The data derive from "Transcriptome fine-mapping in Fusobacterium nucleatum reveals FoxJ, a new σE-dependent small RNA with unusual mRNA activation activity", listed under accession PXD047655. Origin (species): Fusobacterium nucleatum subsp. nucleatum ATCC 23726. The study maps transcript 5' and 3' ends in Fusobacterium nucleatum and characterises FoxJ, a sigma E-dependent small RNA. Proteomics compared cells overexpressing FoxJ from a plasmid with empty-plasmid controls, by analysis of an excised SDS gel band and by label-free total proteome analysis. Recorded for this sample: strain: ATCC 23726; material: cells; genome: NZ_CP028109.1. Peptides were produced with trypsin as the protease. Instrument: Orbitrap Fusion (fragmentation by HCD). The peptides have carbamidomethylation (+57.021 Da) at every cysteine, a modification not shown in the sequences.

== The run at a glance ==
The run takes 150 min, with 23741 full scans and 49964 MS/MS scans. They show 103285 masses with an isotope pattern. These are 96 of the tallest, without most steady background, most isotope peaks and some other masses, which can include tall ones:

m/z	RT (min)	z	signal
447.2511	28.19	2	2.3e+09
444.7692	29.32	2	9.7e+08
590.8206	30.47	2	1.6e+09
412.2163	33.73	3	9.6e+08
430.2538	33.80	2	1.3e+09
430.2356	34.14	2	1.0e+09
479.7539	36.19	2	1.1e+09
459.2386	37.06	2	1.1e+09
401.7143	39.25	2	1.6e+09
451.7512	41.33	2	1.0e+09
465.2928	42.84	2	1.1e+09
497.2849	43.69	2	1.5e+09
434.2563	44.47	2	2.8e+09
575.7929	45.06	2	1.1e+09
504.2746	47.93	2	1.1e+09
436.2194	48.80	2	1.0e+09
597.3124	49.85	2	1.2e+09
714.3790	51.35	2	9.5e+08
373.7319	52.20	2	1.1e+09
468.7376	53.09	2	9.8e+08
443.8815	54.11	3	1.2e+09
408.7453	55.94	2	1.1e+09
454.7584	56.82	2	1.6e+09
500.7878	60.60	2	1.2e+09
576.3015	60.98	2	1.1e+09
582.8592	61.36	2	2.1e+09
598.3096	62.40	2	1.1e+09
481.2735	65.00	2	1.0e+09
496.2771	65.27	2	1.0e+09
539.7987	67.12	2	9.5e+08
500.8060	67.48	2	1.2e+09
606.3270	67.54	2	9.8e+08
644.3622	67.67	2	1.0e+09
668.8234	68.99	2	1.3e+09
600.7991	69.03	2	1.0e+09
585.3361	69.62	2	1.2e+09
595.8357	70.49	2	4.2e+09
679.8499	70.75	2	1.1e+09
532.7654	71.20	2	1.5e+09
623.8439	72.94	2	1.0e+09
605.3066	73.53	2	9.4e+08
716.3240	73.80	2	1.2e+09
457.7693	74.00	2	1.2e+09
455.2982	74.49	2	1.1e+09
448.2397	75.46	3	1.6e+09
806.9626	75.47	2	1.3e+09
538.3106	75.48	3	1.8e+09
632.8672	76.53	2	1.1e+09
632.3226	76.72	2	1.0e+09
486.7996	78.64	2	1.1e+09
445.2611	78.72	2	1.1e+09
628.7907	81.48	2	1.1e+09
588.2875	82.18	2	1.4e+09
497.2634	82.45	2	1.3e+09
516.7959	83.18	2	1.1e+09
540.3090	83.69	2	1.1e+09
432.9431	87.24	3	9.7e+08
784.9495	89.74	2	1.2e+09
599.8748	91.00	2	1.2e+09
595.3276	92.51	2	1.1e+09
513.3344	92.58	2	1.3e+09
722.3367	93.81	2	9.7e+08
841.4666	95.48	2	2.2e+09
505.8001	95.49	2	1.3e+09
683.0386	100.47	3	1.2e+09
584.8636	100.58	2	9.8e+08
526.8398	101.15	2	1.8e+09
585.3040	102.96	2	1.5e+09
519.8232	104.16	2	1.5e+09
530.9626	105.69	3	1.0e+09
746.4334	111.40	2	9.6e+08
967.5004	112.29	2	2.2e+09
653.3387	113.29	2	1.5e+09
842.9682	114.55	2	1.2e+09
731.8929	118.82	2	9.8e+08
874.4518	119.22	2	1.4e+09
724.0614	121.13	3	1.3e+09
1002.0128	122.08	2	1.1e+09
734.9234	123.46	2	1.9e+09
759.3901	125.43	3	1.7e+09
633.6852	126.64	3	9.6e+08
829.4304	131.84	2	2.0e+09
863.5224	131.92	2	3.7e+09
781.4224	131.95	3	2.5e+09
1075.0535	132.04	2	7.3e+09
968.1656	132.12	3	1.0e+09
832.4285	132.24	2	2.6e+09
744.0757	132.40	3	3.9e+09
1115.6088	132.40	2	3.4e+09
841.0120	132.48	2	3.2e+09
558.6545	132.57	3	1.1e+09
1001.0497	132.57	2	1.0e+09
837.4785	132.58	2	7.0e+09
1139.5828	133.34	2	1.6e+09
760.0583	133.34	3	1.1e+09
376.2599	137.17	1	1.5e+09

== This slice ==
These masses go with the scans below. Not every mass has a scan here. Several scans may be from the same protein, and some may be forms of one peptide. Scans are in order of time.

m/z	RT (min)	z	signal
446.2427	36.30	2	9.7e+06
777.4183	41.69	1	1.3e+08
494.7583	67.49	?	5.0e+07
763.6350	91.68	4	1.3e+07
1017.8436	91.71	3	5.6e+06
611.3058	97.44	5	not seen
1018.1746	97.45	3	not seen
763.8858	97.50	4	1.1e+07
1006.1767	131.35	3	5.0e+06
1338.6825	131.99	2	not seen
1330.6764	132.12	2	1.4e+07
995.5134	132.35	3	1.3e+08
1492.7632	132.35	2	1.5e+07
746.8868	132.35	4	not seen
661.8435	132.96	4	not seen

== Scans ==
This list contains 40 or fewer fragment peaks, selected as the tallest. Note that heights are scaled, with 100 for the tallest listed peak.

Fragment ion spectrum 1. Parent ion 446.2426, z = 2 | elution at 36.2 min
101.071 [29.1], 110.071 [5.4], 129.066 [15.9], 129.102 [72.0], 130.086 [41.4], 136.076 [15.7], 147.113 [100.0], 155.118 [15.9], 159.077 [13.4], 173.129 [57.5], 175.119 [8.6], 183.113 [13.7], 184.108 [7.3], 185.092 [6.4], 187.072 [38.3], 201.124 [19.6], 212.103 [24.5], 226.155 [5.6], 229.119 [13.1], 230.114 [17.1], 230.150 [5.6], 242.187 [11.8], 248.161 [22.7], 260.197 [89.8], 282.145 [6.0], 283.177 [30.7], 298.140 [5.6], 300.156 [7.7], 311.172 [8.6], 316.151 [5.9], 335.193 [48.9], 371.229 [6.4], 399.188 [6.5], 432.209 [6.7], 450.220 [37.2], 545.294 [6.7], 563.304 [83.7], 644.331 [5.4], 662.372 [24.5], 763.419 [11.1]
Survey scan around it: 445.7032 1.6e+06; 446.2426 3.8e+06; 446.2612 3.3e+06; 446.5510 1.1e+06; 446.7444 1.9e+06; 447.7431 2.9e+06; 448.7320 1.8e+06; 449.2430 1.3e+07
Ion assignments:
147.113,y1
248.161,y2
335.193,y3
450.220,y4
563.304,y5
662.372,y6
763.419,y7
129.066,b2
230.114,b3
644.331,b7
129.102,y1-H2O
130.086,y1-NH3
230.150,y2-H2O
432.209,y4-H2O
545.294,y5-H2O
212.103,b3-H2O
311.172,b4-H2O
101.071,a2
173.129,internal-TV-CO
183.113,internal-TV-H2O
201.124,internal-TV
229.119,internal-LN(+0.98)
298.140,internal-LN(+0.98)S-H2O
316.151,internal-LN(+0.98)S
Plausible peptides:
* GATVLN(+0.98)STK: 99%
Source protein: Elongation factor G (fusA, Q8R602)

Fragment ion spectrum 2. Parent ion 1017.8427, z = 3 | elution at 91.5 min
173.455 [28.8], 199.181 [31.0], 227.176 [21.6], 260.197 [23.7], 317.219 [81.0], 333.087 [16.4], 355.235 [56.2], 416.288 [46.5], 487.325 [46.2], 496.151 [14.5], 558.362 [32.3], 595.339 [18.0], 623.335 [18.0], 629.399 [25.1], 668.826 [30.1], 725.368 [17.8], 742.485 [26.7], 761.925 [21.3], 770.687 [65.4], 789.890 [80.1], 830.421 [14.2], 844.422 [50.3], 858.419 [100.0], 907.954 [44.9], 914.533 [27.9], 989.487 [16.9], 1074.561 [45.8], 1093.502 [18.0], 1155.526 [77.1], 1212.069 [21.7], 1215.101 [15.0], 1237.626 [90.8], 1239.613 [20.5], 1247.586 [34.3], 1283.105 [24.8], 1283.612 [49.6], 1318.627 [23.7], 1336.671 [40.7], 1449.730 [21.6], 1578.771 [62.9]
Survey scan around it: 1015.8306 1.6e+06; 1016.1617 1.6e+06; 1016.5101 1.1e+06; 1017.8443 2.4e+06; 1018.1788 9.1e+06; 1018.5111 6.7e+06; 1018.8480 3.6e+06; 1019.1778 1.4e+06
Ion assignments:
260.197,y2
317.219,y3
416.288,y4
487.325,y5
558.362,y6
629.399,y7
742.485,y8
914.533,y10
1074.561,y11
1237.626,y12
1215.101,y22^2
227.176,b2
355.235,b3
623.335,b5
668.826,b11^2
1449.730,b12
725.368,b12^2
1578.771,b13
789.890,b13^2
858.419,b14^2
907.954,b15^2
989.487,b16^2
1155.526,b19^2
1212.069,b20^2
1247.586,b21^2
1283.105,b22^2
1318.627,b23^2
199.181,a2
595.339,a5
333.087,internal-CGD
496.151,internal-YCGD
1283.612,b22^2 isotope
Plausible peptides:
* ILQMHANNREEIEHVYCGDIAAAVGLK: 99%
Source protein: Elongation factor G (fusA, Q8R602)

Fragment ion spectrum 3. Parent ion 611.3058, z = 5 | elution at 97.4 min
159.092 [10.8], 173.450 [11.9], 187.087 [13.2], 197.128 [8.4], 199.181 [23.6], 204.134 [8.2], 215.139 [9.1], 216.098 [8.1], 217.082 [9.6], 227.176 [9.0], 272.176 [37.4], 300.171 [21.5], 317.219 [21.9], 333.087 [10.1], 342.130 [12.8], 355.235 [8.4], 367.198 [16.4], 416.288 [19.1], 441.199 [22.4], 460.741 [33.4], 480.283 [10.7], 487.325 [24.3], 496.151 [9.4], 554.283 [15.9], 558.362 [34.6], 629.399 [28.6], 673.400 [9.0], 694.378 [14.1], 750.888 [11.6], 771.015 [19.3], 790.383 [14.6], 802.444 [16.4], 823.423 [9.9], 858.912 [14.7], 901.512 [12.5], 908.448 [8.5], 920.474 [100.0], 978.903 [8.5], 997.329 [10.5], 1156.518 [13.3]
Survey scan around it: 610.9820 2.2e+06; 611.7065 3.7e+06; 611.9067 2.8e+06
Ion assignments:
317.219,y3
416.288,y4
487.325,y5
558.362,y6
629.399,y7
227.176,b2
355.235,b3
694.378,b6
790.383,b13^2
858.912,b14^2
908.448,b15^2
771.015,b19^3
199.181,a2
333.087,internal-CGD
496.151,internal-YCGD
Plausible peptides:
* ILQMHANN(+0.98)REEIEHVYCGDIAAAVGLK: 50%
* ILQMHAN(+0.98)NREEIEHVYCGDIAAAVGLK: 35%
Source protein: Elongation factor G (fusA, Q8R602)

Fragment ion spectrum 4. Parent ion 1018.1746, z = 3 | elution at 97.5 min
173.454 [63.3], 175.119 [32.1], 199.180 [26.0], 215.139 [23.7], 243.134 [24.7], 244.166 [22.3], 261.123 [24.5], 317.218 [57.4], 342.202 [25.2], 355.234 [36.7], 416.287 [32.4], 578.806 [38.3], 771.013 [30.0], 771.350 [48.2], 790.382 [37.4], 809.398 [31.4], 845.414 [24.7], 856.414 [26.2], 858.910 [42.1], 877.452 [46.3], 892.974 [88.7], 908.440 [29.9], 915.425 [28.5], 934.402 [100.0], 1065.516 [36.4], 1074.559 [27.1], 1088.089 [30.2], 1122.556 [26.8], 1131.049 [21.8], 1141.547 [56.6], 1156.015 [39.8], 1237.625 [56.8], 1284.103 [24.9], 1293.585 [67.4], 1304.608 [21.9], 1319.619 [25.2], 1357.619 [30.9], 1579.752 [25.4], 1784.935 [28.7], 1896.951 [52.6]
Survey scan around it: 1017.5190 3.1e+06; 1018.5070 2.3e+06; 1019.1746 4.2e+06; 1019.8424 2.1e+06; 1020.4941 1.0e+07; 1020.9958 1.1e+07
Against scan 2, this peptide measures about 1.00 Da heavier. The peaks in common include that scan's b3, y3, y4, y11 and y12. Shifted by that mass, divided by the ion's charge: scan 2's b13 to 1579.752, b13^2 to 790.382, b14^2 to 858.910, b15^2 to 908.440, b19^2 to 1156.015.
Ion assignments:
317.218,y3
416.287,y4
244.166,y5^2
1074.559,y11
1237.625,y12
1122.556,y20^2
355.234,b3
809.398,b7
1579.752,b13
790.382,b13^2
858.910,b14^2
908.440,b15^2
1156.015,b19^2
1319.619,b11-H2O
199.180,a2
Plausible peptides:
* ILQMHAN(+0.98)NREEIEHVYCGDIAAAVGLK: 90%
Source protein: Elongation factor G (fusA, Q8R602)

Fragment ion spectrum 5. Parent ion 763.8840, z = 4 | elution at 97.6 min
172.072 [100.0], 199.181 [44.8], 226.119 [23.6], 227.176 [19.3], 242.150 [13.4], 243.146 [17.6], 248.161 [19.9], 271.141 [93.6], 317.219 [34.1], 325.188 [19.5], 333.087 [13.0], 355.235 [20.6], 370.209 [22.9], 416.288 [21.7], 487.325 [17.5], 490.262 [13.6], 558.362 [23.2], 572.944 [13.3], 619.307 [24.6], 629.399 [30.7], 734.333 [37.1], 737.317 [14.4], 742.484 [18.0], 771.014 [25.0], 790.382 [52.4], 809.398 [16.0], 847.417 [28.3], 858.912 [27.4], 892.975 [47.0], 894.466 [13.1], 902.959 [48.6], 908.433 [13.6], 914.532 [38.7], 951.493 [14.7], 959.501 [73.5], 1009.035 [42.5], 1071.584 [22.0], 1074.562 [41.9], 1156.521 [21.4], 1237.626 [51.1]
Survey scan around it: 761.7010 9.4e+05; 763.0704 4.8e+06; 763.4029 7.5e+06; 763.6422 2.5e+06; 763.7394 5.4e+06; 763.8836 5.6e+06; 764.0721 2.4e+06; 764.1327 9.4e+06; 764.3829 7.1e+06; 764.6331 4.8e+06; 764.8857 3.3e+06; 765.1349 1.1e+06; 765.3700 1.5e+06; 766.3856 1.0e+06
Same neutral mass as scan 4, at another charge and at about the same time. Shared peaks include that scan's b3, b7, b13^2, b14^2, y3, y4, y11 and y12.
Ion assignments:
317.219,y3
416.288,y4
487.325,y5
558.362,y6
629.399,y7
742.484,y8
914.532,y10
1074.562,y11
1237.626,y12
227.176,b2
355.235,b3
809.398,b7
790.382,b13^2
858.912,b14^2
572.944,b14^3
771.014,b19^3
199.181,a2
242.150,internal-LQ
333.087,internal-CGD
Plausible peptides:
* ILQMHAN(+0.98)NREEIEHVYCGDIAAAVGLK: 80%
* ILQMHANN(+0.98)REEIEHVYCGDIAAAVGLK: 10%
Source protein: Elongation factor G (fusA, Q8R602)

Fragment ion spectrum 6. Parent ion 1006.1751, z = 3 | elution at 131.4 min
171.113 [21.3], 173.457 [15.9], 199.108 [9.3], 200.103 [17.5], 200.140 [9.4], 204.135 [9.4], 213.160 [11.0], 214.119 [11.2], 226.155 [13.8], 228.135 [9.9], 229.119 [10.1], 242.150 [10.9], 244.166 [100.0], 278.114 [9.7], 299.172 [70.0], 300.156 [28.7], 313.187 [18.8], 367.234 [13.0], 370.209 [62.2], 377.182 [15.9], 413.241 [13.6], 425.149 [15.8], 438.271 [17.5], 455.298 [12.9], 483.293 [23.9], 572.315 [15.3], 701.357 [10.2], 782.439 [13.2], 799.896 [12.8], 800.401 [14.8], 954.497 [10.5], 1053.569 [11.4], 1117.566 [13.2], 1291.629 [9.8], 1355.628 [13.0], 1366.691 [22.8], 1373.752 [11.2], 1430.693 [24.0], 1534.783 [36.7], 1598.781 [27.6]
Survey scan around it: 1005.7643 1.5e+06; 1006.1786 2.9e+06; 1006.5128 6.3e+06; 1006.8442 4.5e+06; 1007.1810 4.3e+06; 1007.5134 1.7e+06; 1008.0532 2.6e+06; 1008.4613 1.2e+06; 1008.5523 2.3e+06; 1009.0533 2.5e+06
Ion assignments:
244.166,y2
572.315,y5
701.357,y6
1117.566,y10
1430.693,y13
1598.781,y15
799.896,y15^2
171.113,b2
299.172,b3
370.209,b4
483.293,b5
782.439,b8
226.155,y2-H2O
954.497,y9-CH4SO
1053.569,y10-CH4SO
1366.691,y13-CH4SO
1534.783,y15-CH4SO
455.298,a5
199.108,internal-PT
200.103,internal-QA
213.160,internal-IV
214.119,internal-VN
229.119,internal-LD
242.150,internal-IQ
278.114,internal-NY
300.156,internal-LDA
313.187,internal-IQA
377.182,internal-VNY
413.241,internal-ALLD
425.149,internal-NYM(+15.99)
800.401,y15^2 isotope
Plausible peptides:
* GIQALLDAIVNYM(+15.99)PAPTDVAM(+15.99)VEGRDPK: 90%
Source protein: Elongation factor G (fusA, Q8R602)

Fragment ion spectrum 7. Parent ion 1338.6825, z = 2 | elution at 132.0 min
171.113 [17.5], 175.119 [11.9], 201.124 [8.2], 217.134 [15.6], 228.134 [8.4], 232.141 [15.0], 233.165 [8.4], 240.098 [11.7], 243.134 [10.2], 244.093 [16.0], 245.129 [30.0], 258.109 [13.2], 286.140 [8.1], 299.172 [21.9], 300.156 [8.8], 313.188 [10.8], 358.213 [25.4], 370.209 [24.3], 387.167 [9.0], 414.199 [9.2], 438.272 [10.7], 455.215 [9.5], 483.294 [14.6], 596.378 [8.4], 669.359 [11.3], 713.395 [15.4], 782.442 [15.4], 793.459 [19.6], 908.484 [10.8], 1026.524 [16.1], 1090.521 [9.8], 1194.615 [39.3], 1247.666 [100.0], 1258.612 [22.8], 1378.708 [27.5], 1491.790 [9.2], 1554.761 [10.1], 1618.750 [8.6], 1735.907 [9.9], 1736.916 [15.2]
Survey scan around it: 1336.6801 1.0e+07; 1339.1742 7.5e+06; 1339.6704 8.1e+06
Compared with scan 6, this peptide measures about 340.15 Da lighter. Recurring here: that scan's b2, b3, b4, b5 and b8. Moved by the same mass: that scan's y13 to 1090.521 (y10 here), y15 to 1258.612 (y12 here).
Ion assignments:
175.119,y1
232.141,y2
1090.521,y10
1258.612,y12
171.113,b2
299.172,b3
370.209,b4
483.294,b5
596.378,b6
782.442,b8
713.395,y7-CH4SO
1026.524,y10-CH4SO
1194.615,y12-CH4SO
1618.750,y15-CH4SO
286.140,internal-DVA
300.156,internal-LDA
313.188,internal-IQA
Plausible peptides:
* GIQALLDAIVNYM(+15.99)PAPTDVAM(+15.99)VEGR: 90%
Source protein: Elongation factor G (fusA, Q8R602)

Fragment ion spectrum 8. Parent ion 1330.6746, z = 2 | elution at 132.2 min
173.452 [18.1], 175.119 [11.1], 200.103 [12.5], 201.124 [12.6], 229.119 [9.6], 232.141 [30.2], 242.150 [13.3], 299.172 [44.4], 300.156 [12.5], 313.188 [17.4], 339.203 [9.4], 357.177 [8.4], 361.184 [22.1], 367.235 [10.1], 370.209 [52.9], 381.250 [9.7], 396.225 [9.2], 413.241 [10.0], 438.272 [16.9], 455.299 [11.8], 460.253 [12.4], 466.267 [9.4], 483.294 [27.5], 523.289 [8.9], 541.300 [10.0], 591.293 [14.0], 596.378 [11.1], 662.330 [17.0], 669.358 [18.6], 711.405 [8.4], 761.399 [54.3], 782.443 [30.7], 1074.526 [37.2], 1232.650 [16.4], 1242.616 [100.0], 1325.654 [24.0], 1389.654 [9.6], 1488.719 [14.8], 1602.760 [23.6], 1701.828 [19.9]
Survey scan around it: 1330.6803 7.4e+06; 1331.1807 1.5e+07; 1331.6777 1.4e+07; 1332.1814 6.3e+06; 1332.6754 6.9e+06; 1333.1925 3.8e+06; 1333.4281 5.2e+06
Relative to scan 7, the neutral mass is about 16.02 Da lighter. The peaks in common include scan 7's b3, b4, b5, b6, b8, y1 and y2. Moved by the same mass: scan 7's y10 to 1074.526, y12 to 1242.616.
Ion assignments:
175.119,y1
232.141,y2
361.184,y3
460.253,y4
591.293,y5
662.330,y6
761.399,y7
1074.526,y10
1242.616,y12
1389.654,y13
299.172,b3
370.209,b4
483.294,b5
596.378,b6
711.405,b7
782.443,b8
1325.654,y13-CH4SO
1488.719,y14-CH4SO
1602.760,y15-CH4SO
1701.828,y16-CH4SO
466.267,b5-NH3
455.299,a5
200.103,internal-QA
201.124,internal-LD-CO
229.119,internal-LD
242.150,internal-IQ
300.156,internal-LDA
313.188,internal-IQA
413.241,internal-ALLD
Plausible peptides:
* GIQALLDAIVNYM(+15.99)PAPTDVAMVEGR: 99%
Source protein: Elongation factor G (fusA, Q8R602)

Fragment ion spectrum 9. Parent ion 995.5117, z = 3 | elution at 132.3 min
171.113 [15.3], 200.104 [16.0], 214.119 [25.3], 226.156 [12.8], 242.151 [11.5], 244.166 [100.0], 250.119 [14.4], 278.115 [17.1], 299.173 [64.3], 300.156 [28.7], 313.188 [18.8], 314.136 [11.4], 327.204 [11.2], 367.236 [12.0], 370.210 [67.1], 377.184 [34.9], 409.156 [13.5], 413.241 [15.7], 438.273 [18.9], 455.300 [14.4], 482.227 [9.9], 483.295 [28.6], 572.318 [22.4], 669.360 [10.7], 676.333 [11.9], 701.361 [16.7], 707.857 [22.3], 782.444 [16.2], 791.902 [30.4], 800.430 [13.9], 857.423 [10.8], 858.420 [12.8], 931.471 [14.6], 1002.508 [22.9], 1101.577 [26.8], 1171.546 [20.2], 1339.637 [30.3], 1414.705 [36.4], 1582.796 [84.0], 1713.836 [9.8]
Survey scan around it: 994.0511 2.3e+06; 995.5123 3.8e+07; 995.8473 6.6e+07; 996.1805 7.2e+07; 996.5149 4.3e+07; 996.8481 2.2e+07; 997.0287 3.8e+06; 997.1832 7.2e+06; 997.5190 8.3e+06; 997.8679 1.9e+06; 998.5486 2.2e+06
Relative to scan 6, this peptide measures about 31.99 Da lighter. Recurring here: that scan's b2, b3, b4, b5, b8, y2, y5 and y6.
Ion assignments:
244.166,y2
572.318,y5
701.361,y6
800.430,y7
931.471,y8
1002.508,y9
1101.577,y10
1414.705,y13
707.857,y13^2
1582.796,y15
791.902,y15^2
1713.836,y16
857.423,y16^2
171.113,b2
299.173,b3
370.210,b4
483.295,b5
782.444,b8
226.156,y2-H2O
455.300,a5
200.104,internal-QA
214.119,internal-VN
242.151,internal-IQ
250.119,internal-NY-CO
278.115,internal-NY
300.156,internal-LDA
313.188,internal-IQA
314.136,internal-PTD
327.204,internal-IVN
377.184,internal-VNY
409.156,internal-NYM
413.241,internal-ALLD
482.227,internal-PAPTD
Plausible peptides:
* GIQALLDAIVNYMPAPTDVAMVEGRDPK: 99%
Source protein: Elongation factor G (fusA, Q8R602)

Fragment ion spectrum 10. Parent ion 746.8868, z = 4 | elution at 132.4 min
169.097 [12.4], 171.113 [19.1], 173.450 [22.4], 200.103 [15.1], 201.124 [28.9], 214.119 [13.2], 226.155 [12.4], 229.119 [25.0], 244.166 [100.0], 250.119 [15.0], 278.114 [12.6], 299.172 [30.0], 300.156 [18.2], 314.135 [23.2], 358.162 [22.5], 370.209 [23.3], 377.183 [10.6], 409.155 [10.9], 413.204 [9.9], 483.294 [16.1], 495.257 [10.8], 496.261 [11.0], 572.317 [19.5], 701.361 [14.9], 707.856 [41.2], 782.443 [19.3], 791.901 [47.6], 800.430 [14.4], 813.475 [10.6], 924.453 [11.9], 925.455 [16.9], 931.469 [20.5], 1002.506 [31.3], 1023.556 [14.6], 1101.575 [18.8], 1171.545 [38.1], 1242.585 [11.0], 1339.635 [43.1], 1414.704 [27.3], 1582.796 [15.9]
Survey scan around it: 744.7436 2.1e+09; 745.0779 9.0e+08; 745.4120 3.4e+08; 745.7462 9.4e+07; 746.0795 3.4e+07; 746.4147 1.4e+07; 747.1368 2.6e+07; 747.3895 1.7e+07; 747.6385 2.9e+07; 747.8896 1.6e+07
The same neutral mass as scan 9, in a different charge state and at about the same time. The peaks in common include that scan's y7, y8, y9, y10, y13, y13^2, y15 and y15^2.
Ion assignments:
244.166,y2
572.317,y5
701.361,y6
800.430,y7
931.469,y8
1002.506,y9
1101.575,y10
1414.704,y13
707.856,y13^2
1582.796,y15
791.901,y15^2
171.113,b2
299.172,b3
370.209,b4
483.294,b5
782.443,b8
226.155,y2-H2O
169.097,internal-PA
200.103,internal-QA
201.124,internal-LD-CO
214.119,internal-VN
229.119,internal-LD
250.119,internal-NY-CO
278.114,internal-NY
300.156,internal-LDA
314.135,internal-PTD
377.183,internal-VNY
409.155,internal-NYM
413.204,internal-PTDV
Plausible peptides:
* GIQALLDAIVNYMPAPTDVAMVEGRDPK: 99%
Source protein: Elongation factor G (fusA, Q8R602)

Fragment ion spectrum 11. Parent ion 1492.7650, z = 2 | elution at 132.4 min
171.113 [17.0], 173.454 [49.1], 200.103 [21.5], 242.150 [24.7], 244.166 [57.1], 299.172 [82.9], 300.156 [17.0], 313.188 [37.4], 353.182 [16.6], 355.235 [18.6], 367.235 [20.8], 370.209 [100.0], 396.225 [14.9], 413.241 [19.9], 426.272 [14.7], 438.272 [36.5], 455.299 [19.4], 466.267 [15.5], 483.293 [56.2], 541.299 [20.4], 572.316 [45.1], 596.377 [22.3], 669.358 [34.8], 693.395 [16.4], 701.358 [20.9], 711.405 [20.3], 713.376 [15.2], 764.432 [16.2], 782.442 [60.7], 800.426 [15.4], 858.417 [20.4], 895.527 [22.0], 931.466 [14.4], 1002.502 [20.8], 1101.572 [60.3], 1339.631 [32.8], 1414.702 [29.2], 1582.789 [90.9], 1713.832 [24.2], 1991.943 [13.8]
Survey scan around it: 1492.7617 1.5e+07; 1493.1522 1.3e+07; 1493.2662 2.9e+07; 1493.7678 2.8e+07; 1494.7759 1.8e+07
The same neutral mass as scan 9, at another charge and at about the same time. Shared peaks include that scan's y6, y7, y8, y9, y10, y13, y15 and y16.
Ion assignments:
244.166,y2
572.316,y5
701.358,y6
800.426,y7
931.466,y8
1002.502,y9
1101.572,y10
1414.702,y13
1582.789,y15
1713.832,y16
171.113,b2
299.172,b3
370.209,b4
483.293,b5
596.377,b6
711.405,b7
782.442,b8
895.527,b9
353.182,b4-NH3
466.267,b5-NH3
693.395,b7-H2O
764.432,b8-H2O
455.299,a5
200.103,internal-QA
242.150,internal-IQ
300.156,internal-LDA
313.188,internal-IQA
413.241,internal-ALLD
426.272,internal-IQAL
Plausible peptides:
* GIQALLDAIVNYMPAPTDVAMVEGRDPK: 99%
Source protein: Elongation factor G (fusA, Q8R602)

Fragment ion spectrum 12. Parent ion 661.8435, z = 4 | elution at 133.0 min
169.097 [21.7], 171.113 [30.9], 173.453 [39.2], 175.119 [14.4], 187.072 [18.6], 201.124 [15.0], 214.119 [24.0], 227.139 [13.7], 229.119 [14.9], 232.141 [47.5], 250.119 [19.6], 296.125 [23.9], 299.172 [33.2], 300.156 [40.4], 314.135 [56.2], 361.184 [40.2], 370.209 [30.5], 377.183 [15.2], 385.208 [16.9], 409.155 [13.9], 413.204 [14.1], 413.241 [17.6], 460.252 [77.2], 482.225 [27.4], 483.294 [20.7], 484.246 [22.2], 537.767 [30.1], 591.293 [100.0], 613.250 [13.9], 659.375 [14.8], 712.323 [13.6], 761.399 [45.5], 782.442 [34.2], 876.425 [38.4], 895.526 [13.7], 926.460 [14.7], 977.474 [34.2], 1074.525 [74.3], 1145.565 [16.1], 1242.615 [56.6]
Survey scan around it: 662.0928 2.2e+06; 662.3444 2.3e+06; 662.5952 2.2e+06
Against scan 8, the neutral mass is about 15.99 Da lighter. The peaks in common include that scan's y1, y2, y3, y4, y5, y7, y10 and y12.
Ion assignments:
175.119,y1
232.141,y2
361.184,y3
460.252,y4
591.293,y5
761.399,y7
876.425,y8
977.474,y9
1074.525,y10
537.767,y10^2
1145.565,y11
1242.615,y12
171.113,b2
299.172,b3
370.209,b4
483.294,b5
782.442,b8
895.526,b9
169.097,internal-PA
187.072,internal-DA
201.124,internal-LD-CO
214.119,internal-VN
229.119,internal-LD
296.125,internal-PTD-H2O
300.156,internal-LDA
314.135,internal-PTD
377.183,internal-VNY
409.155,internal-NYM
413.204,internal-PTDV
413.241,internal-ALLD
482.225,internal-PAPTD
Plausible peptides:
* GIQALLDAIVNYMPAPTDVAMVEGR: 99%
Source protein: Elongation factor G (fusA, Q8R602)

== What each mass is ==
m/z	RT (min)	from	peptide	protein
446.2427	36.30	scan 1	GATVLN(+0.98)STK	fusA
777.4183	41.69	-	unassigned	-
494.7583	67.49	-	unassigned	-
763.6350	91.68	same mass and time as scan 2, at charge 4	ILQMHANNREEIEHVYCGDIAAAVGLK	fusA
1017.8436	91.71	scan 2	ILQMHANNREEIEHVYCGDIAAAVGLK	fusA
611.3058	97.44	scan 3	ILQMHANN(+0.98)REEIEHVYCGDIAAAVGLK (site uncertain)	fusA
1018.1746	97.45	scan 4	ILQMHAN(+0.98)NREEIEHVYCGDIAAAVGLK	fusA
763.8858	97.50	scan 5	ILQMHAN(+0.98)NREEIEHVYCGDIAAAVGLK (site uncertain)	fusA
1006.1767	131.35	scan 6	GIQALLDAIVNYM(+15.99)PAPTDVAM(+15.99)VEGRDPK	fusA
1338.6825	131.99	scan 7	GIQALLDAIVNYM(+15.99)PAPTDVAM(+15.99)VEGR	fusA
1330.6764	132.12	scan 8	GIQALLDAIVNYM(+15.99)PAPTDVAMVEGR	fusA
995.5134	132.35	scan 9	GIQALLDAIVNYMPAPTDVAMVEGRDPK	fusA
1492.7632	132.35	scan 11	GIQALLDAIVNYMPAPTDVAMVEGRDPK	fusA
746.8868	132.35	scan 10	GIQALLDAIVNYMPAPTDVAMVEGRDPK	fusA
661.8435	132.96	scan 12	GIQALLDAIVNYMPAPTDVAMVEGR	fusA

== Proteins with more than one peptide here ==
- Scans 1, 2, 3, 4, 5, 6, 7, 8, 9, 10, 11 and 12: 4 peptides of Elongation factor G (fusA, Q8R602). These scans cover residues 268-295, 340-348 and 357-383 of its 693 residues.